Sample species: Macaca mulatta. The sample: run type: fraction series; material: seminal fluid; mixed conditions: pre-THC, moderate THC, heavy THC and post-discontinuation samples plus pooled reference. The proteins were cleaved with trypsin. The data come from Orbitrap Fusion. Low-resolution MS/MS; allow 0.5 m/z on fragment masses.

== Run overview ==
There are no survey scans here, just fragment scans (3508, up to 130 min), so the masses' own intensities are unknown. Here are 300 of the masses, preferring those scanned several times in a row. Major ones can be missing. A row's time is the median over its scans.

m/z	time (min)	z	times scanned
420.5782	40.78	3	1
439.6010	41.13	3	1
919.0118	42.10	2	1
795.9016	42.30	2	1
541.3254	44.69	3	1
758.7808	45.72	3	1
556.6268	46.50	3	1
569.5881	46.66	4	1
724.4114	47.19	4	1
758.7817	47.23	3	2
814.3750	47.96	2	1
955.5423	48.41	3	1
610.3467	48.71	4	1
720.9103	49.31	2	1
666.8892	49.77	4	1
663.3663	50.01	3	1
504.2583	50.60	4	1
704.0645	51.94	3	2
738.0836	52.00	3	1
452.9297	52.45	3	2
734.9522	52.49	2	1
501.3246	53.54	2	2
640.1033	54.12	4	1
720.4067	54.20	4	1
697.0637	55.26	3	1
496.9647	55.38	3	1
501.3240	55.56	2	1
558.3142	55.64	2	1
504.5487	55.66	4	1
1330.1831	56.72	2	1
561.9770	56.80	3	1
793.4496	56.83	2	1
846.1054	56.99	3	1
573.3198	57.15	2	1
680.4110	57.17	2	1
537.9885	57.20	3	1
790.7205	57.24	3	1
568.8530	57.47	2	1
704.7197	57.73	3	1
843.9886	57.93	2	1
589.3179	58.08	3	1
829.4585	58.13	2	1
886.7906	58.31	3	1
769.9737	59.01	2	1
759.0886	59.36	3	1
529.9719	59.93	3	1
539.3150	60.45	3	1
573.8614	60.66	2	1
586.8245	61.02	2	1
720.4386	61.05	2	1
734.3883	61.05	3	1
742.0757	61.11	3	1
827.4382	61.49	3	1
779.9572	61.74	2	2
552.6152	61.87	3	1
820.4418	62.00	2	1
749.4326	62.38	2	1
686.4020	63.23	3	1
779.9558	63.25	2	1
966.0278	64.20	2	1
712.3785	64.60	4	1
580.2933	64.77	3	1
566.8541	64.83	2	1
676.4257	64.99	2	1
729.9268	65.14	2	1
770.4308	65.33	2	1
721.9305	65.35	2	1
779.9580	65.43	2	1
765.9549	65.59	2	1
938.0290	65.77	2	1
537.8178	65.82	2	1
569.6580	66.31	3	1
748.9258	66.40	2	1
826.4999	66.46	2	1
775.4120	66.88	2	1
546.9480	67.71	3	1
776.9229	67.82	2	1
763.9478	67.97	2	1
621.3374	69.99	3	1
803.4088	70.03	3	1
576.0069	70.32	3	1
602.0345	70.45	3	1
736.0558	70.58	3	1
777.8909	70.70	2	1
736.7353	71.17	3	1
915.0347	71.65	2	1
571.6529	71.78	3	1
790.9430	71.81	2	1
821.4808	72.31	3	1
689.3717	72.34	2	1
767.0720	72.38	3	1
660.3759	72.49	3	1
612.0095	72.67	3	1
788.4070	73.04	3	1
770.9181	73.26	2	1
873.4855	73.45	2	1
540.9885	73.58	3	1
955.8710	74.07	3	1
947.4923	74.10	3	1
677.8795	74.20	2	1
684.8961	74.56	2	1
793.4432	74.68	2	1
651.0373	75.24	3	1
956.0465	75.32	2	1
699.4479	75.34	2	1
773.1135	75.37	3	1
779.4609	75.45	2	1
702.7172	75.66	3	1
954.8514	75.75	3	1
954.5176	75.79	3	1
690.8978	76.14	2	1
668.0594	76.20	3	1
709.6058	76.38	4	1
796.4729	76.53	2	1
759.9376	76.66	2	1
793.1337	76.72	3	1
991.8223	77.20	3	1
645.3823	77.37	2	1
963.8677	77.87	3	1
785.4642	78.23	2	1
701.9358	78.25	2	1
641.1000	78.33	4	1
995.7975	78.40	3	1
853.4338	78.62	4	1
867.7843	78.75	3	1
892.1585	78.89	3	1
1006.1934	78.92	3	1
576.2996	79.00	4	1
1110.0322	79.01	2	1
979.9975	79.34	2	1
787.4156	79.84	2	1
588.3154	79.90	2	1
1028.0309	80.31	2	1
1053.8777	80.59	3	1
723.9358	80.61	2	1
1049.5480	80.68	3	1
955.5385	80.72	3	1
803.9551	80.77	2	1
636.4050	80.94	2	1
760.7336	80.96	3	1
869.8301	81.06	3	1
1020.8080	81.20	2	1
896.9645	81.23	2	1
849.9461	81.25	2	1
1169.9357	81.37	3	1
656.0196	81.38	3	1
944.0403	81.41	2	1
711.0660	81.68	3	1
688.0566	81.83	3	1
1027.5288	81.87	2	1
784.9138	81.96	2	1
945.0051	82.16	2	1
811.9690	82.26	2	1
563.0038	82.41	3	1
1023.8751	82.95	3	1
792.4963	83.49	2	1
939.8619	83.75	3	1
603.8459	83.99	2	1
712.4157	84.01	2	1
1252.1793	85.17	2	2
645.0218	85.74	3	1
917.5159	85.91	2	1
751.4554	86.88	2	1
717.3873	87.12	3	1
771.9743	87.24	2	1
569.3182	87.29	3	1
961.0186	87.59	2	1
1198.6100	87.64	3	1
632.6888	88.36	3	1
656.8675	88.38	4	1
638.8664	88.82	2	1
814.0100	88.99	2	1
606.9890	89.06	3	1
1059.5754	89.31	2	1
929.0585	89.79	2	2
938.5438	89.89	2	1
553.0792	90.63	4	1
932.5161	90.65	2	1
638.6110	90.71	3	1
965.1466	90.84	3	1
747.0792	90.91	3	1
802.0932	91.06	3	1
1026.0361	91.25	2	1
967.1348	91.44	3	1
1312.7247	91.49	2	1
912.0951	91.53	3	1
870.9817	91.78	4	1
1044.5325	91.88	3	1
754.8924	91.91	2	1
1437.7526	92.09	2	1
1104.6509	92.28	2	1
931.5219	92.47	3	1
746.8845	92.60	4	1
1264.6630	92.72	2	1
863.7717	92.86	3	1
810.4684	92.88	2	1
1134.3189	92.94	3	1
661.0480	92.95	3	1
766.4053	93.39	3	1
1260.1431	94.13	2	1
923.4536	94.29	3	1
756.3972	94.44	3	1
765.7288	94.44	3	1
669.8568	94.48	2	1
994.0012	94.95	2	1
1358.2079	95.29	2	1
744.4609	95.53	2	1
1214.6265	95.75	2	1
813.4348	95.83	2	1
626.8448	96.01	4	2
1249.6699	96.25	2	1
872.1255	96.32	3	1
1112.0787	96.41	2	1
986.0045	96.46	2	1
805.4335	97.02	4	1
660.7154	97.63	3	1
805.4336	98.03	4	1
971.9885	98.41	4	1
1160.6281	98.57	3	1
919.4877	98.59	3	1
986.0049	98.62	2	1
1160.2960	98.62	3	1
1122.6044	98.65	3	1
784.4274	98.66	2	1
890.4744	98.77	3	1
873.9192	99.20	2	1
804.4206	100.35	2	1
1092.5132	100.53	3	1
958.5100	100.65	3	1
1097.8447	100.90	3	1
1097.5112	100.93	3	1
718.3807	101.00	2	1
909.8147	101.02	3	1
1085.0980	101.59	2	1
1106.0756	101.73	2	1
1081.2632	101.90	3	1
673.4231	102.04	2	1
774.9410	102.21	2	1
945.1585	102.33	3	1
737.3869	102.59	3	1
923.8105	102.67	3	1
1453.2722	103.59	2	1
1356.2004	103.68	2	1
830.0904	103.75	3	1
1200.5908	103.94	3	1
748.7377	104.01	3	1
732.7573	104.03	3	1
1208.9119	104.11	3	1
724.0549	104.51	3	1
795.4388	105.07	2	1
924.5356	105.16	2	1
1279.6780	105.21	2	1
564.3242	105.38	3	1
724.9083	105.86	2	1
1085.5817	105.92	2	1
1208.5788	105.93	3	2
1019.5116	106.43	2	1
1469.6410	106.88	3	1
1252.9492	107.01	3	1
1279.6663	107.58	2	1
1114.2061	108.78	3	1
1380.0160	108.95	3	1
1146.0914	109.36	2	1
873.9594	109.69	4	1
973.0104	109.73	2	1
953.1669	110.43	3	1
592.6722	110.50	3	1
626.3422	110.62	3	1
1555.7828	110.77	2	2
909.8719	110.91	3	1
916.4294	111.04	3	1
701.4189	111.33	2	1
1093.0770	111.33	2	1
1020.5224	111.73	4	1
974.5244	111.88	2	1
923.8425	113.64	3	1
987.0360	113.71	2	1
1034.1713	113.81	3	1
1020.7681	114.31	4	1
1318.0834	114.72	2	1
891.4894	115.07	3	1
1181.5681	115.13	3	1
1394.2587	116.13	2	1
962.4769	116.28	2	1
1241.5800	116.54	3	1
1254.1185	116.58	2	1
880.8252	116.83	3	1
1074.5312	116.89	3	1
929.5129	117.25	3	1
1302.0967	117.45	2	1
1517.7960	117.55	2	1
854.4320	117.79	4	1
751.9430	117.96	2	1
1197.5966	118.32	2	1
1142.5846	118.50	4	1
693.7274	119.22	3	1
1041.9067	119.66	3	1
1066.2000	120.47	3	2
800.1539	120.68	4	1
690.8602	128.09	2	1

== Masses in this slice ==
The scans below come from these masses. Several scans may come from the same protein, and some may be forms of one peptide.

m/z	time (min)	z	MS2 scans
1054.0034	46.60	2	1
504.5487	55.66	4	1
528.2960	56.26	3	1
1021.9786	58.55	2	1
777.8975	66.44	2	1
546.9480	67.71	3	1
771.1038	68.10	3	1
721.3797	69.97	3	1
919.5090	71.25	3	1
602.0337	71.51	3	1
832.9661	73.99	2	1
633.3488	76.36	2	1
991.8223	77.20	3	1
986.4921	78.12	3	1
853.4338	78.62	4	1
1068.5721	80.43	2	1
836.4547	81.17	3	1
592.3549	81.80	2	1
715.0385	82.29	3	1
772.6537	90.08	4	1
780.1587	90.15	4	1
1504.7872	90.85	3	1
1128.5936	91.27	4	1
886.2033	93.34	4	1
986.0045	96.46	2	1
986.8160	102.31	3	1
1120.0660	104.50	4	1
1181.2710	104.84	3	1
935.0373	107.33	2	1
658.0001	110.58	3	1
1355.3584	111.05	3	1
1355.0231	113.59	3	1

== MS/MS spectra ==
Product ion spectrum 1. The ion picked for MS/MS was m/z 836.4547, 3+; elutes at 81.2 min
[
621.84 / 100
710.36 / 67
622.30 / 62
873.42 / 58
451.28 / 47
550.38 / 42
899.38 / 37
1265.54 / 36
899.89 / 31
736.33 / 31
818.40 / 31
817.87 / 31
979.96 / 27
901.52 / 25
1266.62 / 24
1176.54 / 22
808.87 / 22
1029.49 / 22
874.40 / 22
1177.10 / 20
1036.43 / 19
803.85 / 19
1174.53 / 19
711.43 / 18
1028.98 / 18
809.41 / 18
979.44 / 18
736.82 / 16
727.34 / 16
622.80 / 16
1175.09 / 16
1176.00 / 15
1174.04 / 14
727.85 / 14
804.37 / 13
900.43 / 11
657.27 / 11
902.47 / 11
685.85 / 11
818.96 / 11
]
Identified fragments:
| m/z | ion |
|---|---|
| 451.28 | y1 |
| 550.38 | y2 |
| 710.36 | y3 |
| 873.42 | y4 |
| 1036.43 | y5 |
| 1265.54 | y8 |
| 803.85 | y11 2+ |
| 901.52 | b5 |
| 621.84 | b8 2+ |
| 657.27 | b9 2+ |
| 685.85 | b10 2+ |
| 736.33 | b11 2+ |
| 818.40 | b12 2+ |
| 899.38 | b13 2+ |
| 979.96 | b14 2+ |
| 1029.49 | b15 2+ |
| 1176.54 | y7-H2O |
| 727.34 | b11-H2O 2+ |
| 808.87 | b12-H2O 2+ |
| 711.43 | y3 isotope |
| 874.40 | y4 isotope |
| 902.47 | b5 isotope |
| 1266.62 | y8 isotope |
Sequence: [TMTpro]-IRDVLPEDAGTYYC[Carbamidomethyl]VK[TMTpro] - 99%

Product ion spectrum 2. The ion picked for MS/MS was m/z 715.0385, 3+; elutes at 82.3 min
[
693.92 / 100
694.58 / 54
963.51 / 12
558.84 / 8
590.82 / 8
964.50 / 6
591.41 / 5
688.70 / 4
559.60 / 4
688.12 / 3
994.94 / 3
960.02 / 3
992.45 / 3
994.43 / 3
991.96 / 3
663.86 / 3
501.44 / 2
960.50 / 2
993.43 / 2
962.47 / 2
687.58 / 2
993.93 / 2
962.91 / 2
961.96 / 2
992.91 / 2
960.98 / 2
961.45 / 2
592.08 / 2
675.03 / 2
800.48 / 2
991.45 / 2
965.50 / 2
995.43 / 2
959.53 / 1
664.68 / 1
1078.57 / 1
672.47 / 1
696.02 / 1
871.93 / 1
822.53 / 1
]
Identified fragments:
| m/z | ion |
|---|---|
| 501.44 | y4 |
| 963.51 | y8 |
| 590.82 | b7 2+ |
| 964.50 | y8 isotope |
Sequence: [TMTpro]-RM[Oxidation]PC[Carbamidomethyl]AEDYLSVVLNR - 90%

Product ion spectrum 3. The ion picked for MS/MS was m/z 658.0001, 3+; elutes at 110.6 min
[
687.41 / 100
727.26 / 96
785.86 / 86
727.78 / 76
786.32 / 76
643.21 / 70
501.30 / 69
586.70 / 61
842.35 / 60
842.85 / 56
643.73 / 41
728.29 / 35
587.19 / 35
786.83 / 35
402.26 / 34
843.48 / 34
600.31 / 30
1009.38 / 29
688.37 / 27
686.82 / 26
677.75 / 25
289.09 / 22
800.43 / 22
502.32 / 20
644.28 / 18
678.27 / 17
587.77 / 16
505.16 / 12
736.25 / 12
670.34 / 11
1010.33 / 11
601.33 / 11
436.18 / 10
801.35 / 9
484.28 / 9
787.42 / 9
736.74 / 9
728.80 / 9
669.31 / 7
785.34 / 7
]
Identified fragments: no assignments
Sequence: no peptide assigned

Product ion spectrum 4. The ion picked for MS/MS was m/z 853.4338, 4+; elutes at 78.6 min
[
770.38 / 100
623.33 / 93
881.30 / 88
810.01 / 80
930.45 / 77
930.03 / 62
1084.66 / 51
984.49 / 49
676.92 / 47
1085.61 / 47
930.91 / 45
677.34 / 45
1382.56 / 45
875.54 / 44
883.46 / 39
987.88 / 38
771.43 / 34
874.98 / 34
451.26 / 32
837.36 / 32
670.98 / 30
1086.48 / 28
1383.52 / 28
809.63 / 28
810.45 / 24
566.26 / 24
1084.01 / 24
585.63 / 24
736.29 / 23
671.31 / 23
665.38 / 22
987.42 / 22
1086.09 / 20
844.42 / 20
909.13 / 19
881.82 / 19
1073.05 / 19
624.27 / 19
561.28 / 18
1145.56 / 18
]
Identified fragments:
| m/z | ion |
|---|---|
| 451.26 | y1 |
| 623.33 | y3 |
| 770.38 | y4 |
| 883.46 | y5 |
| 984.49 | y6 |
| 561.28 | y7 2+ |
| 677.34 | y12 3+ |
| 1073.05 | y13 2+ |
| 665.38 | b3 |
| 736.29 | b4 |
| 1382.56 | b10 |
| 1145.56 | b15 2+ |
| 810.01 | b16 3+ |
| 881.30 | b18 3+ |
| 930.45 | b19 3+ |
| 987.42 | b21 3+ |
| 566.26 | y2 or b2 |
| 624.27 | y3 isotope |
| 771.43 | y4 isotope |
| 1383.52 | b10 isotope |
Sequence: [TMTpro]-TC[Carbamidomethyl]VADESAEN[Deamidated]C[Carbamidomethyl]DK[TMTpro]SLHTLFGDK[TMTpro] - 80%; else [TMTpro]-TC[Carbamidomethyl]VADESAENC[Carbamidomethyl]DK[TMTpro]SLHTLFGDK[TMTpro] picked at isotope +1 - 10%
The extra dalton could be deamidation or an isotope peak.

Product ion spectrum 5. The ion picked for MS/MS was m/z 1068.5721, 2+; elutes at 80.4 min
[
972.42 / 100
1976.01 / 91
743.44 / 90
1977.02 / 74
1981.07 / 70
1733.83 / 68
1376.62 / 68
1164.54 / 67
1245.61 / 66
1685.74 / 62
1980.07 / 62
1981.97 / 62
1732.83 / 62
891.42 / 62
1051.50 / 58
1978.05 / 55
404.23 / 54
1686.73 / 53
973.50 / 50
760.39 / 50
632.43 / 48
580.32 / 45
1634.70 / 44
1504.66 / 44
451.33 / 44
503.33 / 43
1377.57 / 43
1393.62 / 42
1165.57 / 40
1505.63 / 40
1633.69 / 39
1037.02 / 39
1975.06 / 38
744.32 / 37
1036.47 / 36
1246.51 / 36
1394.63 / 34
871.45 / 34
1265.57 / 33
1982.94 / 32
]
Identified fragments:
| m/z | ion |
|---|---|
| 451.33 | y1 |
| 580.32 | y2 |
| 743.44 | y3 |
| 871.45 | y4 |
| 972.42 | y5 |
| 1245.61 | y7 |
| 1376.62 | y8 |
| 1504.66 | y9 |
| 1633.69 | y10 |
| 1732.83 | y11 |
| 404.23 | b1 |
| 503.33 | b2 |
| 632.43 | b3 |
| 760.39 | b4 |
| 891.42 | b5 |
| 1051.50 | b6 |
| 1164.54 | b7 |
| 1265.57 | b8 |
| 1393.62 | b9 |
| 1685.74 | b11 |
| 744.32 | y3 isotope |
| 973.50 | y5 isotope |
| 1165.57 | b7 isotope |
| 1246.51 | y7 isotope |
| 1377.57 | y8 isotope |
| 1394.63 | b9 isotope |
| 1505.63 | y9 isotope |
| 1634.70 | y10 isotope |
| 1686.73 | b11 isotope |
| 1733.83 | y11 isotope |
Sequence: [TMTpro]-VVEQMC[Carbamidomethyl]ITQYEK[TMTpro] - 99%

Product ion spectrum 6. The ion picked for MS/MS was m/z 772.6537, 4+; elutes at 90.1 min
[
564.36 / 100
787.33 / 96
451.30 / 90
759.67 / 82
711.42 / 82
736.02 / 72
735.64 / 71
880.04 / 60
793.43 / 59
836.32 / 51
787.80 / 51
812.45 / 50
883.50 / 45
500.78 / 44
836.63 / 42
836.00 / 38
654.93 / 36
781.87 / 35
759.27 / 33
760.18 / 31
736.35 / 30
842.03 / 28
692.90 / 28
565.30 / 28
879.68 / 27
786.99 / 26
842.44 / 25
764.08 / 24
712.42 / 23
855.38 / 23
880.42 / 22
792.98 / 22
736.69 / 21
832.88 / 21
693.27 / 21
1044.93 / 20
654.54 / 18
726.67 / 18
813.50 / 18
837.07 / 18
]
Identified fragments:
| m/z | ion |
|---|---|
| 451.30 | y1 |
| 564.36 | y2 |
| 711.42 | y3 |
| 812.45 | y4 |
| 883.50 | y5 |
| 1044.93 | y15 2+ |
| 500.78 | b6 2+ |
| 781.87 | b11 2+ |
| 855.38 | b12 2+ |
| 654.93 | b14 3+ |
| 692.90 | b15 3+ |
| 842.03 | b19 3+ |
| 880.04 | b20 3+ |
| 565.30 | y2 isotope |
| 712.42 | y3 isotope |
| 813.50 | y4 isotope |
Sequence: [TMTpro]-VRPEVDVMC[Carbamidomethyl]TAFHDNEATFLK[TMTpro] - 99%

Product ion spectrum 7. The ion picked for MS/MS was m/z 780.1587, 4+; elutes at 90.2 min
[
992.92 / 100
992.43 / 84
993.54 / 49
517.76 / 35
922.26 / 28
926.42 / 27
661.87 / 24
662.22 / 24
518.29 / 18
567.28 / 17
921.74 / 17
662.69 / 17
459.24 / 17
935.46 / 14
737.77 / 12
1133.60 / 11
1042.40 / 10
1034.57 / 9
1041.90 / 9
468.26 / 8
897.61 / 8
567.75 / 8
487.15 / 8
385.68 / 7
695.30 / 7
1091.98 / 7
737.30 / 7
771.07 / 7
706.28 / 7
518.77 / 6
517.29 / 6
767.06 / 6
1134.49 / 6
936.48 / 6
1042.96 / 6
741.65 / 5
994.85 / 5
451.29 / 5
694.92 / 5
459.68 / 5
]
Identified fragments:
| m/z | ion |
|---|---|
| 922.26 | y7 |
| 737.30 | y12 2+ |
| 992.92 | y17 2+ |
| 661.87 | y17 3+ |
| 1042.40 | y18 2+ |
| 1091.98 | y19 2+ |
| 771.07 | y20 3+ |
| 517.29 | b2 |
| 935.46 | b6 |
| 468.26 | b6 2+ |
| 1034.57 | b7 |
| 517.76 | b7 2+ |
| 1133.60 | b8 |
| 567.28 | b8 2+ |
| 1134.49 | b8 isotope |
Sequence: [TMTpro]-IVSTTEVVPALDDLNSHVTC[Carbamidomethyl]SVYHR picked at isotope +1 - 90%

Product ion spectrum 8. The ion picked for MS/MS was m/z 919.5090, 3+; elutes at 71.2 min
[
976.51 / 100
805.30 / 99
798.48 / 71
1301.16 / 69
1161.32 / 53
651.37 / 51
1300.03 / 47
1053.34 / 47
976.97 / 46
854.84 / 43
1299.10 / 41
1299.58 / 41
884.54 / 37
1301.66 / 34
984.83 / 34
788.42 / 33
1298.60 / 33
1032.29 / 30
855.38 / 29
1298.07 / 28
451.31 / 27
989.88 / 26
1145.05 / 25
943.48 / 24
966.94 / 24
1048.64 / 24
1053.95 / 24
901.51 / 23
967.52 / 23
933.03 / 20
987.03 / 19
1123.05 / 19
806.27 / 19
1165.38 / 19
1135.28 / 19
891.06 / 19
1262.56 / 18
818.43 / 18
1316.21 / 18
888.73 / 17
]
Identified fragments:
| m/z | ion |
|---|---|
| 451.31 | y1 |
| 651.37 | y3 |
| 788.42 | y4 |
| 901.51 | y5 |
| 1048.64 | y6 |
| 798.48 | y8 2+ |
| 884.54 | y10 2+ |
| 933.03 | y11 2+ |
| 976.51 | y12 2+ |
| 805.30 | b4 |
| 854.84 | b10 2+ |
| 984.83 | b12 2+ |
| 1053.34 | b13 2+ |
| 967.52 | y12-H2O 2+ |
| 1145.05 | b15-NH3 2+ or b15-H2O 2+ |
| 806.27 | b4 isotope |
Sequence: [TMTpro]-EQQDSPGDK[TMTpro]DFLHSLK[TMTpro] - 99%

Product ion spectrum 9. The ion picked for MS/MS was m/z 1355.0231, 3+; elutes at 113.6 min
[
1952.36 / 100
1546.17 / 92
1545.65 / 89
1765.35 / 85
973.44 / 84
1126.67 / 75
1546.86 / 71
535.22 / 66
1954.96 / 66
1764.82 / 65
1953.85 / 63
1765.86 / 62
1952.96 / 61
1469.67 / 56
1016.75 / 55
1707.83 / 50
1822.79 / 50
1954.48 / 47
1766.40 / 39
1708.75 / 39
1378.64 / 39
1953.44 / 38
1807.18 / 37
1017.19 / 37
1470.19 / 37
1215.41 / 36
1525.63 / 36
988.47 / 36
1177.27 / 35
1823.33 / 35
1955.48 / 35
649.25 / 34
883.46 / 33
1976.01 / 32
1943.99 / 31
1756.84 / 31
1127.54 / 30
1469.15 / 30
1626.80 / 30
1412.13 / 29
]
Identified fragments:
| m/z | ion |
|---|---|
| 883.46 | y5 |
| 1126.67 | y7 |
| 1378.64 | y9 |
| 1525.63 | y10 |
| 1546.17 | y24 2+ |
| 1707.83 | y27 2+ |
| 1765.35 | y28 2+ |
| 1177.27 | y28 3+ |
| 1822.79 | y29 2+ |
| 1215.41 | y29 3+ |
| 535.22 | b2 |
| 649.25 | b3 |
| 973.44 | b6 |
| 1976.01 | b15 |
| 988.47 | b15 2+ |
| 1412.13 | b22 2+ |
| 1469.67 | b23 2+ |
| 1807.18 | b29 2+ |
| 1127.54 | y7 isotope |
Sequence: [TMTpro]-DDNPNLPPLVRPEVDVMC[Carbamidomethyl]TAFHDNEATFLK[TMTpro] - 90%

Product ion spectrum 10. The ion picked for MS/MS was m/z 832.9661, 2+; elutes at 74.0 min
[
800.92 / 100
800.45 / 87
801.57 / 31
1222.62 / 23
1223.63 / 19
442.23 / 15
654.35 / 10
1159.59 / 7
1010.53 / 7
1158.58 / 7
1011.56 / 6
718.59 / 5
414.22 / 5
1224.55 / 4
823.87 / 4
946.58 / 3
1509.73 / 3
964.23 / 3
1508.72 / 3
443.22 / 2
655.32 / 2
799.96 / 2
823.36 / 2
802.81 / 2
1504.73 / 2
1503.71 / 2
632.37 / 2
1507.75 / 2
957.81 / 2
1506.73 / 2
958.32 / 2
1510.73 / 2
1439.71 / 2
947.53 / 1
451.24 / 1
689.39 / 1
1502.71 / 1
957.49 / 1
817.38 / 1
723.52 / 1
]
Identified fragments:
| m/z | ion |
|---|---|
| 1010.53 | y8 |
| 1222.62 | y10 |
| 442.23 | b1 |
| 654.35 | b3 |
| 817.38 | b4 |
| 632.37 | b8 2+ |
| 414.22 | a1 |
| 823.36 | p-H2O 2+ |
| 443.22 | b1 isotope |
| 655.32 | b3 isotope |
| 1011.56 | y8 isotope |
| 1223.63 | y10 isotope |
Sequence: [TMTpro]-HPDYSVM[Oxidation]LLLR picked at isotope +1 - 45%; else anything else - 55%

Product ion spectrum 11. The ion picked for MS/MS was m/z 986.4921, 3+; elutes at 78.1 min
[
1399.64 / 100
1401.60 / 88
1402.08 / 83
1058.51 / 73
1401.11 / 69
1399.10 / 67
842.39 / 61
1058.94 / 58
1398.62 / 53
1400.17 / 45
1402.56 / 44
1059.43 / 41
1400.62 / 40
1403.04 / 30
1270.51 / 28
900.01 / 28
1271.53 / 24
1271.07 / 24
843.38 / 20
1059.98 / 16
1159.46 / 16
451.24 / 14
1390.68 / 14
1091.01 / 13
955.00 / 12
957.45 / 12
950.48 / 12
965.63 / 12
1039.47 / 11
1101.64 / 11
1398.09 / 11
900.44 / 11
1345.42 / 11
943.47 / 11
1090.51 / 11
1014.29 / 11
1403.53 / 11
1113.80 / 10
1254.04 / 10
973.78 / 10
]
Identified fragments:
| m/z | ion |
|---|---|
| 451.24 | y1 |
| 842.39 | y4 |
| 957.45 | y5 |
| 1159.46 | y7 |
| 1345.42 | y9 |
| 1091.01 | y16 2+ |
| 1271.07 | y19 2+ |
| 950.48 | b6 |
| 900.01 | b13 2+ |
| 965.63 | b14 2+ |
| 1058.51 | b16 2+ |
| 1254.04 | b19 2+ |
| 843.38 | y4 isotope |
Sequence: [TMTpro]-LC[Carbamidomethyl]TVATLRETYGEMADC[Carbamidomethyl]C[Carbamidomethyl]AK[TMTpro] - 90%

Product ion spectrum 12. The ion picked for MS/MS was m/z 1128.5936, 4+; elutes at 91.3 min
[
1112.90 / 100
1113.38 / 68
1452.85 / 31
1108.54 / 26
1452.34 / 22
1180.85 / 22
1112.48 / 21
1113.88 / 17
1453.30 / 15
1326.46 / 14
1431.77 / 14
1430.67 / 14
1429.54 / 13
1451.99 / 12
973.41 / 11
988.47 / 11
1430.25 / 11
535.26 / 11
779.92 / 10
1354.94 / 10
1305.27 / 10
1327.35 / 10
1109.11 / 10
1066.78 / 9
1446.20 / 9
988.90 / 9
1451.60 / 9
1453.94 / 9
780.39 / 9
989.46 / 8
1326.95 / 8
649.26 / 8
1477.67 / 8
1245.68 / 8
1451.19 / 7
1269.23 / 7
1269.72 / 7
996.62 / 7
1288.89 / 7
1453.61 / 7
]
Against scan 9, this peptide measures about 448.30 Da heavier. The peaks in common include that scan's b2, b3, b6 and b15 2+.
Identified fragments:
| m/z | ion |
|---|---|
| 996.62 | y3 |
| 779.92 | y8 2+ |
| 535.26 | b2 |
| 649.26 | b3 |
| 973.41 | b6 |
| 988.47 | b15 2+ |
| 1477.67 | b23 2+ |
| 1326.46 | y17 2+ or y29 3+ |
Sequence: [TMTpro]-DDNPNLPPLVRPEVDVM[Oxidation]C[Carbamidomethyl]TAFHDNEATFLK[TMTpro]K[TMTpro] - 60%; else anything else - 40%

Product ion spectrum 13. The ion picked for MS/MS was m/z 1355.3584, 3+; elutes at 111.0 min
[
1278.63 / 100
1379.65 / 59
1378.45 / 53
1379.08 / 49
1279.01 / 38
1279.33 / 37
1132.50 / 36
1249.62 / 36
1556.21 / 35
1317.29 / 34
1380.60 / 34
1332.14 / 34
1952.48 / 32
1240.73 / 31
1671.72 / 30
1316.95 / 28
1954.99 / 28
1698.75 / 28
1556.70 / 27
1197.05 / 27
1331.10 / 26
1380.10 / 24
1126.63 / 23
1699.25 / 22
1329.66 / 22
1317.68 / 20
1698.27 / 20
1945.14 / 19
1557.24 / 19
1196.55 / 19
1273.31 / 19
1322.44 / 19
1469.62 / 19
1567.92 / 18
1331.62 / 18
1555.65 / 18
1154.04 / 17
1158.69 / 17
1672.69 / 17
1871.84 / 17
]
Identified fragments:
| m/z | ion |
|---|---|
| 1126.63 | y7 |
| 1378.45 | y9 |
| 1379.65 | b10 |
| 1469.62 | b23 2+ |
Sequence: [TMTpro]-DDNPNLPPLVRPEVDVMC[Carbamidomethyl]TAFHDNEATFLK[TMTpro] picked at isotope +1 - 35%; else anything else - 65%

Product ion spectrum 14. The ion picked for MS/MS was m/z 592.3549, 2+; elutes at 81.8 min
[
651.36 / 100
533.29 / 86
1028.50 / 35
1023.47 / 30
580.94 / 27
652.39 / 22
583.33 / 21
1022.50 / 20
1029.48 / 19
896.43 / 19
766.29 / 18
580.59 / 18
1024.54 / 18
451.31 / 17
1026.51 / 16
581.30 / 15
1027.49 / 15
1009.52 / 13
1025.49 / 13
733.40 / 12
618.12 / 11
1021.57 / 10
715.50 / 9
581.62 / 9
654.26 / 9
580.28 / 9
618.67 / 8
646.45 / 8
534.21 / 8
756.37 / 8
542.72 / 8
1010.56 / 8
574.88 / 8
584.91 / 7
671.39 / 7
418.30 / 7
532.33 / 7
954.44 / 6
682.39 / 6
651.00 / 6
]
Identified fragments:
| m/z | ion |
|---|---|
| 451.31 | y3 |
| 651.36 | y5 |
| 766.29 | y6 |
| 418.30 | b1 |
| 533.29 | b2 |
| 646.45 | b3 |
| 733.40 | b4 |
| 896.43 | b5 |
| 1009.52 | b6 |
| 583.33 | p-H2O 2+ |
| 534.21 | b2 isotope |
| 652.39 | y5 isotope |
| 1010.56 | b6 isotope |
Sequence: [TMTpro]-IDLSYLR - 99%

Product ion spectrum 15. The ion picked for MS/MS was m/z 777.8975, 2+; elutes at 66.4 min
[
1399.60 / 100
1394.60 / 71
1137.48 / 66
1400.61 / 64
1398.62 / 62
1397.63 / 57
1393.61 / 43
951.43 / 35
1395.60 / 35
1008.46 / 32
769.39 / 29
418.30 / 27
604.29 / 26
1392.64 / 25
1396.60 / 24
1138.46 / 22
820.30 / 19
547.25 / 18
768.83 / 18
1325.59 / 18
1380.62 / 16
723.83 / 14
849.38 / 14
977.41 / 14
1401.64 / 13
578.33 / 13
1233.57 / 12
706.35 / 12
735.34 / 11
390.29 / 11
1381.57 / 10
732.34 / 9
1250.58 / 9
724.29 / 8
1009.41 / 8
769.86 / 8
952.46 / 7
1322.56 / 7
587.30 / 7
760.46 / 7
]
Identified fragments:
| m/z | ion |
|---|---|
| 547.25 | y5 |
| 604.29 | y6 |
| 735.34 | y7 |
| 849.38 | y8 |
| 977.41 | y9 |
| 1137.48 | y10 |
| 418.30 | b1 |
| 578.33 | b2 |
| 706.35 | b3 |
| 820.30 | b4 |
| 951.43 | b5 |
| 1008.46 | b6 |
| 1233.57 | b9 |
| 1380.62 | b10 |
| 587.30 | y6-NH3 |
| 390.29 | a1 |
| 768.83 | p-H2O 2+ |
| 952.46 | b5 isotope |
| 1009.41 | b6 isotope |
| 1138.46 | y10 isotope |
| 1381.57 | b10 isotope |
Sequence: [TMTpro]-LC[Carbamidomethyl]QNMGPGAFR - 99%

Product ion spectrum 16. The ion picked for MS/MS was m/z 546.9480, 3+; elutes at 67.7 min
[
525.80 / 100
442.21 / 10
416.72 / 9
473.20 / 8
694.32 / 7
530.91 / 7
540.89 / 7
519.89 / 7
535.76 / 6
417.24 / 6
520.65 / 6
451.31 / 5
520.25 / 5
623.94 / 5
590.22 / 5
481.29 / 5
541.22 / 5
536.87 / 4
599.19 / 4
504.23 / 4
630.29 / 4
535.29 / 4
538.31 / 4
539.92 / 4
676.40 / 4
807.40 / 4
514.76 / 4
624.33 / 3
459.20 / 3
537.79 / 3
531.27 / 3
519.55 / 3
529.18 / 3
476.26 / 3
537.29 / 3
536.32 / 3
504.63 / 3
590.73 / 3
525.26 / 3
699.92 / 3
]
Identified fragments:
| m/z | ion |
|---|---|
| 476.26 | y4 |
| 694.32 | y6 |
| 807.40 | y7 |
| 442.21 | b1 |
| 416.72 | b4 2+ |
Sequence: [TMTpro]-HQM[Oxidation]DLM[Oxidation]ATLSR - 95%

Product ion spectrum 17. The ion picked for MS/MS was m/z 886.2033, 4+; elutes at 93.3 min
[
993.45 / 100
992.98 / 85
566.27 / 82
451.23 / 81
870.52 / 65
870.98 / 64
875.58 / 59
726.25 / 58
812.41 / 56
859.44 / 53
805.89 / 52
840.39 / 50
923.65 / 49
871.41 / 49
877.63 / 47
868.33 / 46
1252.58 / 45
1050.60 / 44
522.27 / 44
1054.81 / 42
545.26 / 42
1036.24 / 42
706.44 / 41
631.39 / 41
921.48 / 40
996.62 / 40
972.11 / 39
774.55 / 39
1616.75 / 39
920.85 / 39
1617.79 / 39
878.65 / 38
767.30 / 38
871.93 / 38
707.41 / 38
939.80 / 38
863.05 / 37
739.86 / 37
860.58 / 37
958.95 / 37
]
Identified fragments:
| m/z | ion |
|---|---|
| 451.23 | y1 |
| 566.27 | y2 |
| 726.25 | y3 |
| 840.39 | y4 |
| 631.39 | b3 |
| 859.44 | b5 |
| 870.52 | b10 2+ |
| 921.48 | b11 2+ |
| 1050.60 | b13 2+ |
| 860.58 | b5 isotope |
Sequence: [TMTpro]-LVNEVTEFAK[TMTpro]TC[Carbamidomethyl]VADESAENC[Carbamidomethyl]DK[TMTpro] - 90%

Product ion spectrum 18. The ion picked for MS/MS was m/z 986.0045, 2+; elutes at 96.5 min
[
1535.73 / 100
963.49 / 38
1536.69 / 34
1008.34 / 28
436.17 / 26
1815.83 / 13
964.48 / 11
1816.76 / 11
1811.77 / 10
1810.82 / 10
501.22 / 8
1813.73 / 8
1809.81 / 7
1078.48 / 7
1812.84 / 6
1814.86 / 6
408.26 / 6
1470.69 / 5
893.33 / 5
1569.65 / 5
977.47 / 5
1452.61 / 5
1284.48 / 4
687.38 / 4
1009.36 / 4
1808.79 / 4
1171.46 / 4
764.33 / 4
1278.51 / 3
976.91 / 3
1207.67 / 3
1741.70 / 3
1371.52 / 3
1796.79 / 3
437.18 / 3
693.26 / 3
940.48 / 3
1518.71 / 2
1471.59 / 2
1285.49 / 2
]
Identified fragments:
| m/z | ion |
|---|---|
| 501.22 | y4 |
| 687.38 | y6 |
| 963.49 | y8 |
| 1078.48 | y9 |
| 1207.67 | y10 |
| 1278.51 | y11 |
| 1535.73 | y13 |
| 436.17 | b1 |
| 693.26 | b3 |
| 764.33 | b4 |
| 893.33 | b5 |
| 1008.34 | b6 |
| 1171.46 | b7 |
| 1284.48 | b8 |
| 1371.52 | b9 |
| 1470.69 | b10 |
| 1569.65 | b11 |
| 1796.79 | b13 |
| 1518.71 | y13-NH3 |
| 1452.61 | b10-H2O |
| 408.26 | a1 |
| 976.91 | p-H2O 2+ |
| 437.18 | b1 isotope |
| 964.48 | y8 isotope |
| 1009.36 | b6 isotope |
| 1285.49 | b8 isotope |
| 1471.59 | b10 isotope |
| 1536.69 | y13 isotope |
Sequence: [TMTpro]-MPC[Carbamidomethyl]AEDYLSVVLNR - 99%

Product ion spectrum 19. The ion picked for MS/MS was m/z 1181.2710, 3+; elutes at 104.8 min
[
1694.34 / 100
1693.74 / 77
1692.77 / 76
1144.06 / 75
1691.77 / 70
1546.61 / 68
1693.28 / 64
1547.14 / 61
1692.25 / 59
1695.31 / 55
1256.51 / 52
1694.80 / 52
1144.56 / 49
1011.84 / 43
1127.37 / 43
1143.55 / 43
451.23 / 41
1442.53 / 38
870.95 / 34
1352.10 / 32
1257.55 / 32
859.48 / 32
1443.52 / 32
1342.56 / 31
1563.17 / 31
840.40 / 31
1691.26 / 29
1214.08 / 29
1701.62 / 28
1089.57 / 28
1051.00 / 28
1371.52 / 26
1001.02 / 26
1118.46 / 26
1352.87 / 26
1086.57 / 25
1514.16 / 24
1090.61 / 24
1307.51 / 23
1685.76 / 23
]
The same neutral mass as scan 17, at another charge, but 12 min later. The peaks in common include scan 17's b5, b10 2+, b13 2+, y1 and y4.
Identified fragments:
| m/z | ion |
|---|---|
| 451.23 | y1 |
| 840.40 | y4 |
| 1127.37 | y7 |
| 1256.51 | y8 |
| 1371.52 | y9 |
| 1442.53 | y10 |
| 1701.62 | y12 |
| 1118.46 | y14 2+ |
| 1342.56 | y18 2+ |
| 1563.17 | y22 2+ |
| 859.48 | b5 |
| 1089.57 | b7 |
| 1307.51 | b9 |
| 870.95 | b10 2+ |
| 1001.02 | b12 2+ |
| 1051.00 | b13 2+ |
| 1086.57 | b14 2+ |
| 1144.06 | b15 2+ |
| 1352.10 | b19 2+ |
| 1546.61 | b22 2+ |
| 1090.61 | b7 isotope |
| 1257.55 | y8 isotope |
| 1443.52 | y10 isotope |
Sequence: [TMTpro]-LVNEVTEFAK[TMTpro]TC[Carbamidomethyl]VADESAENC[Carbamidomethyl]DK[TMTpro] - 99%

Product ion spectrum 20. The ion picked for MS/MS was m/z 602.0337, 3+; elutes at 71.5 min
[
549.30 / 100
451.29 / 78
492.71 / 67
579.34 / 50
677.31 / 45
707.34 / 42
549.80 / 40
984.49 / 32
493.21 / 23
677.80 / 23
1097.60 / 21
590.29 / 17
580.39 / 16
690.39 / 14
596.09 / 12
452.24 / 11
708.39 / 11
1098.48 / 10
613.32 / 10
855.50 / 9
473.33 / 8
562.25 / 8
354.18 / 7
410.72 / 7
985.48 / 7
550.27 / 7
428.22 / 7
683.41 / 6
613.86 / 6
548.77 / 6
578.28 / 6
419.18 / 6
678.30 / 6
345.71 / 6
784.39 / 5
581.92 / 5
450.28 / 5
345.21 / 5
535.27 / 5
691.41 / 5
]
Identified fragments:
| m/z | ion |
|---|---|
| 451.29 | y1 |
| 579.34 | y2 |
| 707.34 | y3 |
| 354.18 | y3 2+ |
| 410.72 | y4 2+ |
| 473.33 | b2 |
| 683.41 | b4 |
| 784.39 | b5 |
| 855.50 | b6 |
| 428.22 | b6 2+ |
| 984.49 | b7 |
| 492.71 | b7 2+ |
| 1097.60 | b8 |
| 549.30 | b8 2+ |
| 613.32 | b9 2+ |
| 677.31 | b10 2+ |
| 562.25 | y2-NH3 |
| 690.39 | y3-NH3 |
| 419.18 | b6-H2O 2+ |
| 596.09 | p-H2O 3+ |
| 452.24 | y1 isotope |
| 580.39 | y2 isotope |
| 691.41 | y3-NH3 isotope |
| 708.39 | y3 isotope |
| 985.48 | b7 isotope |
| 1098.48 | b8 isotope |
Sequence: [TMTpro]-PAPLTAEIQQK[TMTpro] - 99%

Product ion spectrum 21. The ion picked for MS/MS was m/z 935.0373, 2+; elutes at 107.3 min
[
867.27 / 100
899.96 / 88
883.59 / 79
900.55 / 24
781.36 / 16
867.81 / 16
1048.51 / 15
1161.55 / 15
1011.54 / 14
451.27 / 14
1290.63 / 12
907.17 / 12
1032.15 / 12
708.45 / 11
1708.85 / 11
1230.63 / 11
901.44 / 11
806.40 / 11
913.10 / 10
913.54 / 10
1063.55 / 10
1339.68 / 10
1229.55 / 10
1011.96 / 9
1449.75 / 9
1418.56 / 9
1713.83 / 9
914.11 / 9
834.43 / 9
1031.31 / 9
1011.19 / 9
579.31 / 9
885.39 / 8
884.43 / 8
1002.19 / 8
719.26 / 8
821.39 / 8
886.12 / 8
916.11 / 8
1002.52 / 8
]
Identified fragments:
| m/z | ion |
|---|---|
| 451.27 | y1 |
| 579.31 | y2 |
| 708.45 | y3 |
| 821.39 | y4 |
| 1063.55 | y6 |
| 1449.75 | y9 |
| 806.40 | b4 |
| 1048.51 | b6 |
| 1161.55 | b7 |
| 1290.63 | b8 |
| 1418.56 | b9 |
Sequence: [TMTpro]-DC[Carbamidomethyl]LLELIEQK[TMTpro] - 90%

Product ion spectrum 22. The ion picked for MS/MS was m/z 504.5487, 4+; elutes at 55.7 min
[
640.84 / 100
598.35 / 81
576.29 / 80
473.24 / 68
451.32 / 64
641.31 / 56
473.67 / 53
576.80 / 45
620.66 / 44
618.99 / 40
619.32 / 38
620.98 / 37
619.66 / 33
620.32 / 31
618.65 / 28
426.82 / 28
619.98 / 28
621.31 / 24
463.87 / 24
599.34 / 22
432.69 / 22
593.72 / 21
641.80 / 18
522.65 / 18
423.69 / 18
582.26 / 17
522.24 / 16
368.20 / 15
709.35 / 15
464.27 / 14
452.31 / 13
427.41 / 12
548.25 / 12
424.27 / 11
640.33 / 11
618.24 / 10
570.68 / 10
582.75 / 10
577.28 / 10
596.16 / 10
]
Identified fragments:
| m/z | ion |
|---|---|
| 451.32 | y1 |
| 598.35 | y2 |
| 432.69 | y4 2+ |
| 582.26 | y7 2+ |
| 576.29 | b5 2+ |
| 640.84 | b6 2+ |
| 709.35 | b7 2+ or a1 |
| 452.31 | y1 isotope |
| 599.34 | y2 isotope |
Sequence: [TMTpro]-K[TMTpro]DLGEEHFK[TMTpro] - 99%

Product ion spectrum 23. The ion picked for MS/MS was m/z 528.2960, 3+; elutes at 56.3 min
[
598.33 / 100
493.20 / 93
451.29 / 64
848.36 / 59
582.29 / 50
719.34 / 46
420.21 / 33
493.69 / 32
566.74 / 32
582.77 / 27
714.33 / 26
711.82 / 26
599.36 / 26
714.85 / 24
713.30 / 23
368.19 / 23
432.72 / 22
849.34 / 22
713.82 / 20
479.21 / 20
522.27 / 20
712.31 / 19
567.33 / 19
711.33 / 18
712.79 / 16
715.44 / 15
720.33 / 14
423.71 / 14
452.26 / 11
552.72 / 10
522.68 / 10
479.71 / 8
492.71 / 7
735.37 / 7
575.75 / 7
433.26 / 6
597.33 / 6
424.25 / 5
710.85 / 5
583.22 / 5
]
Compared with scan 22, this peptide measures about 432.30 Da lighter. Shared peaks include scan 22's y1, y2, y4 2+ and y7 2+.
Identified fragments:
| m/z | ion |
|---|---|
| 451.29 | y1 |
| 598.33 | y2 |
| 735.37 | y3 |
| 368.19 | y3 2+ |
| 432.72 | y4 2+ |
| 582.29 | y7 2+ |
| 420.21 | b1 |
| 719.34 | b4 |
| 848.36 | b5 |
| 493.20 | b6 2+ |
| 566.74 | b7 2+ |
| 423.71 | y4-H2O 2+ |
| 522.27 | p-H2O 3+ |
| 452.26 | y1 isotope |
| 599.36 | y2 isotope |
| 720.33 | b4 isotope |
| 849.34 | b5 isotope |
Sequence: [TMTpro]-DLGEEHFK[TMTpro] - 99%

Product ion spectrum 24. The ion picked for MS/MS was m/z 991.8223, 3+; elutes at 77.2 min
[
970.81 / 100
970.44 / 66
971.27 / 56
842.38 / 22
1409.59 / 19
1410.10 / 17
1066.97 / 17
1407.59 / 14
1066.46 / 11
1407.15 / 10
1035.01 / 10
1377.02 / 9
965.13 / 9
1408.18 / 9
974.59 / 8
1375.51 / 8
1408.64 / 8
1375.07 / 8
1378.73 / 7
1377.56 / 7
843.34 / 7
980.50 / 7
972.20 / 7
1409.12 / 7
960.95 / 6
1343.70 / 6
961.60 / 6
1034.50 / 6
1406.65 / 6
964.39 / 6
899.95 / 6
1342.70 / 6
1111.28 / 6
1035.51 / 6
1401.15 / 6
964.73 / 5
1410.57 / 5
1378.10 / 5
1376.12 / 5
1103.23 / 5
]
Compared with scan 11, the neutral mass is about 15.99 Da heavier. Recurring here: scan 11's b13 2+ and y4. Moved by the same mass, divided by the ion's charge: scan 11's b16 2+ to 1066.97.
Identified fragments:
| m/z | ion |
|---|---|
| 842.38 | y4 |
| 899.95 | b13 2+ |
| 1066.97 | b16 2+ |
| 843.34 | y4 isotope |
Sequence: [TMTpro]-LC[Carbamidomethyl]TVATLRETYGEM[Oxidation]ADC[Carbamidomethyl]C[Carbamidomethyl]AK[TMTpro] - 60%; else anything else - 40%

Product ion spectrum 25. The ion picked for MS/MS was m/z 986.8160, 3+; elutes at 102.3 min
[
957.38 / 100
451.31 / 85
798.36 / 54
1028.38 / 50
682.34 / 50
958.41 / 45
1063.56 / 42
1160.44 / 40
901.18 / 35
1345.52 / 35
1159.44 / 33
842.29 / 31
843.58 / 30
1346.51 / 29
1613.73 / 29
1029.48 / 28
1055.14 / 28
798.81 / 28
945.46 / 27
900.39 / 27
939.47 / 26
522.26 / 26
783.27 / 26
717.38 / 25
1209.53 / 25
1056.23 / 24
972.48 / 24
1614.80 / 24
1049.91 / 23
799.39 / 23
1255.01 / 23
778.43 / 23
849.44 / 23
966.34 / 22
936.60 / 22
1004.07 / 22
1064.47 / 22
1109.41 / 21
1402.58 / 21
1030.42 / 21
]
Compared with scan 11, the neutral mass is about 0.97 Da heavier. Recurring here: that scan's b13 2+, y1, y4, y5, y7 and y9.
Identified fragments:
| m/z | ion |
|---|---|
| 451.31 | y1 |
| 522.26 | y2 |
| 682.34 | y3 |
| 842.29 | y4 |
| 957.38 | y5 |
| 1028.38 | y6 |
| 1159.44 | y7 |
| 1345.52 | y9 |
| 778.43 | b4 |
| 849.44 | b5 |
| 1063.56 | b7 |
| 1613.73 | b11 |
| 900.39 | b13 2+ |
| 966.34 | b14 2+ |
| 1255.01 | b19 2+ |
| 798.36 | b11-H2O 2+ |
| 1049.91 | b16-H2O 2+ |
| 717.38 | b10-NH3 2+ or b10-H2O 2+ |
| 939.47 | y13-H2O 2+ or y5-H2O |
| 958.41 | y5 isotope |
| 1029.48 | y6 isotope |
| 1064.47 | b7 isotope |
| 1346.51 | y9 isotope |
| 1614.80 | b11 isotope |
Sequence: [TMTpro]-LC[Carbamidomethyl]TVATLR[Deamidated]ETYGEMADC[Carbamidomethyl]C[Carbamidomethyl]AK[TMTpro] - 90%

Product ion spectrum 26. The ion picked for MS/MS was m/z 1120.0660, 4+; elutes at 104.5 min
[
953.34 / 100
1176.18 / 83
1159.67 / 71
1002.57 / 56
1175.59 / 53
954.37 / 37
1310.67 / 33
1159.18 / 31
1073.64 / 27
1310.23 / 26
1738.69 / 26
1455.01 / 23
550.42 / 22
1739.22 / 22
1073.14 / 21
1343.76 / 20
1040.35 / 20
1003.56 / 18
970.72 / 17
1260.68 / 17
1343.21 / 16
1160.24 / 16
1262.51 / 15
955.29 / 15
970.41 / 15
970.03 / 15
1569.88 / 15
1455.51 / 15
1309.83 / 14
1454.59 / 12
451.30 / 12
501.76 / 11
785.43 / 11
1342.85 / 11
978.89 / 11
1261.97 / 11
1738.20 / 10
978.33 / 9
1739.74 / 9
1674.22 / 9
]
Identified fragments:
| m/z | ion |
|---|---|
| 451.30 | y1 |
| 550.42 | y2 |
| 1002.57 | y6 |
| 501.76 | y6 2+ |
| 1260.68 | y8 |
| 1569.88 | y11 |
| 785.43 | y11 2+ |
| 1175.59 | y24 3+ |
| 953.34 | b6 |
| 1454.59 | b19 2+ |
| 970.41 | b19 3+ |
| 1040.35 | b21 3+ |
| 1674.22 | b23 2+ |
| 1738.69 | b24 2+ |
| 1310.23 | b28 3+ |
| 1343.21 | b29 3+ |
| 1159.18 | b24 3+ or y17-H2O 2+ |
| 954.37 | b6 isotope |
| 1003.56 | y6 isotope |
Sequence: [TMTpro]-C[Carbamidomethyl]C[Carbamidomethyl]AAADPHEC[Carbamidomethyl]YAK[TMTpro]VFDEFQPLVEEPQNLVK[TMTpro] - 90%

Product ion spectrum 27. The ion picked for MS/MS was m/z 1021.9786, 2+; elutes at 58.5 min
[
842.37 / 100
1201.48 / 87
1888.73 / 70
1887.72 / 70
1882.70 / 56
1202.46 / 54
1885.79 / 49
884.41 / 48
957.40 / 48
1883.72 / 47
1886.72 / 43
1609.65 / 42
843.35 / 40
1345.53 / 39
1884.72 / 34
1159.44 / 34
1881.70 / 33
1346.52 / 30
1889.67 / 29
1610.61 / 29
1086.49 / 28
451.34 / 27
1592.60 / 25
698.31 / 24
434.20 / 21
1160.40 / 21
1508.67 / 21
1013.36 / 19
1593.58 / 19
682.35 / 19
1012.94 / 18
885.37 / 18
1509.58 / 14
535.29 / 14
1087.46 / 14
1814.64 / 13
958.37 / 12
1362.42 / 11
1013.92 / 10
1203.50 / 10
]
Compared with scan 11, this peptide measures about 914.51 Da lighter. The peaks in common include scan 11's y1, y4, y5, y7 and y9.
Identified fragments:
| m/z | ion |
|---|---|
| 451.34 | y1 |
| 682.35 | y3 |
| 842.37 | y4 |
| 957.40 | y5 |
| 1159.44 | y7 |
| 1345.53 | y9 |
| 1508.67 | y10 |
| 1609.65 | y11 |
| 434.20 | b1 |
| 535.29 | b2 |
| 698.31 | b3 |
| 884.41 | b5 |
| 1086.49 | b7 |
| 1201.48 | b8 |
| 1592.60 | b11 |
| 1012.94 | p-H2O 2+ |
| 843.35 | y4 isotope |
| 885.37 | b5 isotope |
| 958.37 | y5 isotope |
| 1087.46 | b7 isotope |
| 1160.40 | y7 isotope |
| 1202.46 | b8 isotope |
| 1346.52 | y9 isotope |
| 1509.58 | y10 isotope |
| 1593.58 | b11 isotope |
| 1610.61 | y11 isotope |
Sequence: [TMTpro]-ETYGEMADC[Carbamidomethyl]C[Carbamidomethyl]AK[TMTpro] - 99%

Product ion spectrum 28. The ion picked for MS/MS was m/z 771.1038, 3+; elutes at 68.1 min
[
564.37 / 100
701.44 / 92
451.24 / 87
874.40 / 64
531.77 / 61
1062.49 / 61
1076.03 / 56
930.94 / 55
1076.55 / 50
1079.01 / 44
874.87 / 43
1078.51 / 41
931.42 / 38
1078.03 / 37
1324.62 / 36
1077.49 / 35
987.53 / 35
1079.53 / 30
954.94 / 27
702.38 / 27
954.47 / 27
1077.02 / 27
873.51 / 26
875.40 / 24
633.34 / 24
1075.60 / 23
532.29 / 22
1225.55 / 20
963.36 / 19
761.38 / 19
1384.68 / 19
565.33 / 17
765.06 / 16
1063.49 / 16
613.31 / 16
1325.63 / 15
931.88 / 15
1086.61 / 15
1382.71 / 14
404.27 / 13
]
Identified fragments:
| m/z | ion |
|---|---|
| 451.24 | y1 |
| 564.37 | y2 |
| 701.44 | y3 |
| 873.51 | y5 |
| 987.53 | y6 |
| 1086.61 | y7 |
| 954.94 | y15 2+ |
| 404.27 | b1 |
| 633.34 | b4 |
| 963.36 | b7 |
| 1062.49 | b8 |
| 531.77 | b8 2+ |
| 1225.55 | b9 |
| 613.31 | b9 2+ |
| 1324.62 | b10 |
| 874.40 | b14 2+ |
| 930.94 | b15 2+ |
| 761.38 | b12-H2O 2+ |
| 765.06 | p-H2O 3+ |
| 565.33 | y2 isotope |
| 1063.49 | b8 isotope |
| 1325.63 | b10 isotope |
Sequence: [TMTpro]-VGTASENVYVNTAHLK[TMTpro] - 99%

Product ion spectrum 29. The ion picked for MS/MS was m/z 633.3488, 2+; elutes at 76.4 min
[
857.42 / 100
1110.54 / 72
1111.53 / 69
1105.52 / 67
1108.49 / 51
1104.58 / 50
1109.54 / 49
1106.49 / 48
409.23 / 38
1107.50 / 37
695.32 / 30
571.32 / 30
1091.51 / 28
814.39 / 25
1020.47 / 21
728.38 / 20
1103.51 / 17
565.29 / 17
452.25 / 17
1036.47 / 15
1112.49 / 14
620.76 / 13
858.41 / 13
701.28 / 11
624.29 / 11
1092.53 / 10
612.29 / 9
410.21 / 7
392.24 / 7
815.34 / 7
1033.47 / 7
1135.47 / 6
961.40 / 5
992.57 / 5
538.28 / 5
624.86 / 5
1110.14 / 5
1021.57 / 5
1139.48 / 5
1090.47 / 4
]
Identified fragments:
| m/z | ion |
|---|---|
| 409.23 | y3 |
| 538.28 | y4 |
| 701.28 | y5 |
| 814.39 | y6 |
| 452.25 | b1 |
| 565.29 | b2 |
| 728.38 | b3 |
| 857.42 | b4 |
| 1020.47 | b5 |
| 1091.51 | b6 |
| 392.24 | y3-NH3 |
| 992.57 | a5 |
| 624.29 | p-H2O 2+ |
| 410.21 | y3 isotope |
| 815.34 | y6 isotope |
| 858.41 | b4 isotope |
| 1021.57 | b5 isotope |
| 1092.53 | b6 isotope |
Sequence: [TMTpro]-FLYEYAR - 99%

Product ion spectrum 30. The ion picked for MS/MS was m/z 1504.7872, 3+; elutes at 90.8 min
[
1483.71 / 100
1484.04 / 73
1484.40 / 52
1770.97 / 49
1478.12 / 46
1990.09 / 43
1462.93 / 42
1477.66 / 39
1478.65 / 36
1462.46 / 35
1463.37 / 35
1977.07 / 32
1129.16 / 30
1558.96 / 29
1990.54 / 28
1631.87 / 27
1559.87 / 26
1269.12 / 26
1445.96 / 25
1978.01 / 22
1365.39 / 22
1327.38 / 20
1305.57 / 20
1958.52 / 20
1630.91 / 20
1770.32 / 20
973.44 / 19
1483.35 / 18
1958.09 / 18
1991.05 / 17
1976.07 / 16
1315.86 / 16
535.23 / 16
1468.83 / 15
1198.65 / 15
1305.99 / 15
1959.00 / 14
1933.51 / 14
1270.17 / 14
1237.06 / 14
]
Identified fragments: no assignments
Sequence: no reliable match

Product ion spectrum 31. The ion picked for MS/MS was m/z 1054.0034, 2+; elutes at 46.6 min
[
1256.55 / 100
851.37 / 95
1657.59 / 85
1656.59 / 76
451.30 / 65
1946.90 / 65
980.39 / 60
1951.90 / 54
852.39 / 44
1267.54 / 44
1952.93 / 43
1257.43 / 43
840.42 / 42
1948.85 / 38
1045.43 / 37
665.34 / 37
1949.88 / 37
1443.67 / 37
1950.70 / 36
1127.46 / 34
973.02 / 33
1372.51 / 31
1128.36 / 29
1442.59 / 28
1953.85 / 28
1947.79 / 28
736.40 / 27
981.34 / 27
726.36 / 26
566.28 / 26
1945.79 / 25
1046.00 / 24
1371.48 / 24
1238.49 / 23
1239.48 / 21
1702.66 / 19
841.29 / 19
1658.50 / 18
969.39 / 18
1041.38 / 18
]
Relative to scan 17, this peptide measures about 1434.79 Da lighter. Shared peaks include that scan's y1, y3 and y4.
Identified fragments:
| m/z | ion |
|---|---|
| 451.30 | y1 |
| 726.36 | y3 |
| 840.42 | y4 |
| 969.39 | y5 |
| 1127.46 | y7 |
| 1256.55 | y8 |
| 1371.48 | y9 |
| 1442.59 | y10 |
| 665.34 | b3 |
| 736.40 | b4 |
| 851.37 | b5 |
| 980.39 | b6 |
| 1267.54 | b9 |
| 1656.59 | b12 |
| 1238.49 | y8-H2O |
| 566.28 | b2 or y2 |
| 1045.43 | p-H2O 2+ |
| 841.29 | y4 isotope |
| 852.39 | b5 isotope |
| 981.34 | b6 isotope |
| 1128.36 | y7 isotope |
| 1257.43 | y8 isotope |
| 1657.59 | b12 isotope |
Sequence: [TMTpro]-TC[Carbamidomethyl]VADESAENC[Carbamidomethyl]DK[TMTpro] - 99%

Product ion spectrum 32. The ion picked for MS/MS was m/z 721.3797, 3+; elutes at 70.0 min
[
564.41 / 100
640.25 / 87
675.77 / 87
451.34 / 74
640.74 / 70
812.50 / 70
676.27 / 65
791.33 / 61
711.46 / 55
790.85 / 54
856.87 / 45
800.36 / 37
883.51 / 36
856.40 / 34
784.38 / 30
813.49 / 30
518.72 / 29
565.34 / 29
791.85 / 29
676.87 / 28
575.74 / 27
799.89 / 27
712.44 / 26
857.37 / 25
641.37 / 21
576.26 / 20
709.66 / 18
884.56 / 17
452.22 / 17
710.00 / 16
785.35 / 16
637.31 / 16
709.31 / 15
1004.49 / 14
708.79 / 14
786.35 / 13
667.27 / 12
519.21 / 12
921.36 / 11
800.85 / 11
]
Relative to scan 6, the neutral mass is about 925.47 Da lighter. The peaks in common include scan 6's y1, y2, y3, y4 and y5.
Identified fragments:
| m/z | ion |
|---|---|
| 451.34 | y1 |
| 564.41 | y2 |
| 711.46 | y3 |
| 812.50 | y4 |
| 883.51 | y5 |
| 637.31 | b3 |
| 784.38 | b4 |
| 921.36 | b5 |
| 518.72 | b6 2+ |
| 575.74 | b7 2+ |
| 640.25 | b8 2+ |
| 675.77 | b9 2+ |
| 800.36 | b11 2+ |
| 856.87 | b12 2+ |
| 452.22 | y1 isotope |
| 565.34 | y2 isotope |
| 712.44 | y3 isotope |
| 785.35 | b4 isotope |
| 813.49 | y4 isotope |
| 884.56 | y5 isotope |
Sequence: [TMTpro]-C[Carbamidomethyl]TAFHDNEATFLK[TMTpro] - 99%

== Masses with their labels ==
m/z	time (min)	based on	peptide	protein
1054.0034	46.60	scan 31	[TMTpro]-TC[Carbamidomethyl]VADESAENC[Carbamidomethyl]DK[TMTpro]	ALB
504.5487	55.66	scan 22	[TMTpro]-K[TMTpro]DLGEEHFK[TMTpro]	ALB
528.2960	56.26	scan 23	[TMTpro]-DLGEEHFK[TMTpro]	ALB
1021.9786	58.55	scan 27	[TMTpro]-ETYGEMADC[Carbamidomethyl]C[Carbamidomethyl]AK[TMTpro]	ALB
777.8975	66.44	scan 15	[TMTpro]-LC[Carbamidomethyl]QNMGPGAFR	SERPINF2
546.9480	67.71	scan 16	[TMTpro]-HQM[Oxidation]DLM[Oxidation]ATLSR	SERPINF2
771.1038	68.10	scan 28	[TMTpro]-VGTASENVYVNTAHLK[TMTpro]	CTSC
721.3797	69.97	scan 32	[TMTpro]-C[Carbamidomethyl]TAFHDNEATFLK[TMTpro]	ALB
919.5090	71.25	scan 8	[TMTpro]-EQQDSPGDK[TMTpro]DFLHSLK[TMTpro]	SERPINF2
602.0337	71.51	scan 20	[TMTpro]-PAPLTAEIQQK[TMTpro]	CTSC
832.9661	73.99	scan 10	[TMTpro]-HPDYSVM[Oxidation]LLLR picked at isotope +1 (only a guess)	ALB, if the peptide is right
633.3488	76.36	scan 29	[TMTpro]-FLYEYAR	ALB
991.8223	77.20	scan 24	[TMTpro]-LC[Carbamidomethyl]TVATLRETYGEM[Oxidation]ADC[Carbamidomethyl]C[Carbamidomethyl]AK[TMTpro] (uncertain)	ALB, if the peptide is right
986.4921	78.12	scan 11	[TMTpro]-LC[Carbamidomethyl]TVATLRETYGEMADC[Carbamidomethyl]C[Carbamidomethyl]AK[TMTpro]	ALB
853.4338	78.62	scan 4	[TMTpro]-TC[Carbamidomethyl]VADESAEN[Deamidated]C[Carbamidomethyl]DK[TMTpro]SLHTLFGDK[TMTpro] (uncertain)	ALB
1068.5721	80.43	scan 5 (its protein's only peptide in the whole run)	[TMTpro]-VVEQMC[Carbamidomethyl]ITQYEK[TMTpro]	PRNP (rests on one peptide)
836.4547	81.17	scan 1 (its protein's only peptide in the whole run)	[TMTpro]-IRDVLPEDAGTYYC[Carbamidomethyl]VK[TMTpro]	Ig-like domain-containing protein (A0A5F8A179) (rests on one peptide)
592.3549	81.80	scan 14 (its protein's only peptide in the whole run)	[TMTpro]-IDLSYLR	NIT1 (rests on one peptide)
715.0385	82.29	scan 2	[TMTpro]-RM[Oxidation]PC[Carbamidomethyl]AEDYLSVVLNR	ALB
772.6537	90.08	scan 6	[TMTpro]-VRPEVDVMC[Carbamidomethyl]TAFHDNEATFLK[TMTpro]	ALB
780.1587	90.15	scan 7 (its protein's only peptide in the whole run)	[TMTpro]-IVSTTEVVPALDDLNSHVTC[Carbamidomethyl]SVYHR picked at isotope +1	Ig-like domain-containing protein (A0A5F8A179) (rests on one peptide)
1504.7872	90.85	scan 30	no label	-
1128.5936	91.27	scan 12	[TMTpro]-DDNPNLPPLVRPEVDVM[Oxidation]C[Carbamidomethyl]TAFHDNEATFLK[TMTpro]K[TMTpro] (uncertain)	ALB, if the peptide is right
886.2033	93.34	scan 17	[TMTpro]-LVNEVTEFAK[TMTpro]TC[Carbamidomethyl]VADESAENC[Carbamidomethyl]DK[TMTpro]	ALB
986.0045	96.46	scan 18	[TMTpro]-MPC[Carbamidomethyl]AEDYLSVVLNR	ALB
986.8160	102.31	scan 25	[TMTpro]-LC[Carbamidomethyl]TVATLR[Deamidated]ETYGEMADC[Carbamidomethyl]C[Carbamidomethyl]AK[TMTpro]	ALB
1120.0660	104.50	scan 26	[TMTpro]-C[Carbamidomethyl]C[Carbamidomethyl]AAADPHEC[Carbamidomethyl]YAK[TMTpro]VFDEFQPLVEEPQNLVK[TMTpro]	ALB
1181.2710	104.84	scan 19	[TMTpro]-LVNEVTEFAK[TMTpro]TC[Carbamidomethyl]VADESAENC[Carbamidomethyl]DK[TMTpro]	ALB
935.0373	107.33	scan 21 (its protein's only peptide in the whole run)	[TMTpro]-DC[Carbamidomethyl]LLELIEQK[TMTpro]	QNG1 (rests on one peptide)
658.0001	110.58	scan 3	no label	-
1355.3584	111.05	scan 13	[TMTpro]-DDNPNLPPLVRPEVDVMC[Carbamidomethyl]TAFHDNEATFLK[TMTpro] picked at isotope +1 (only a guess)	ALB, if the peptide is right
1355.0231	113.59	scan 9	[TMTpro]-DDNPNLPPLVRPEVDVMC[Carbamidomethyl]TAFHDNEATFLK[TMTpro]	ALB

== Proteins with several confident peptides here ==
- Scans 1 and 7: 2 peptides of Ig-like domain-containing protein (LOC717432, A0A5F8A179). These scans cover residues 104-119 and 320-344 of its 467 residues.
- Scans 2, 4, 6, 9, 11, 17, 18, 19, 22, 23, 25, 26, 27, 29, 31 and 32: 14 peptides of Albumin (ALB, Q28522). These scans cover residues 28-36, 58-109, 123-152, 346-352, 376-405 and 461-475 of its 600 residues. Scans 10, 12, 13 and 24 may belong here too.
- Scans 8, 15 and 16: 3 peptides of Serpin family F member 2 (SERPINF2, F7BTD3). These scans cover residues 254-264, 446-456 and 549-564 of its 594 residues.
- Scans 20 and 28: 2 peptides of Dipeptidyl peptidase 1 (CTSC, F7H3F1). These scans cover residues 142-157 and 217-227 of its 463 residues.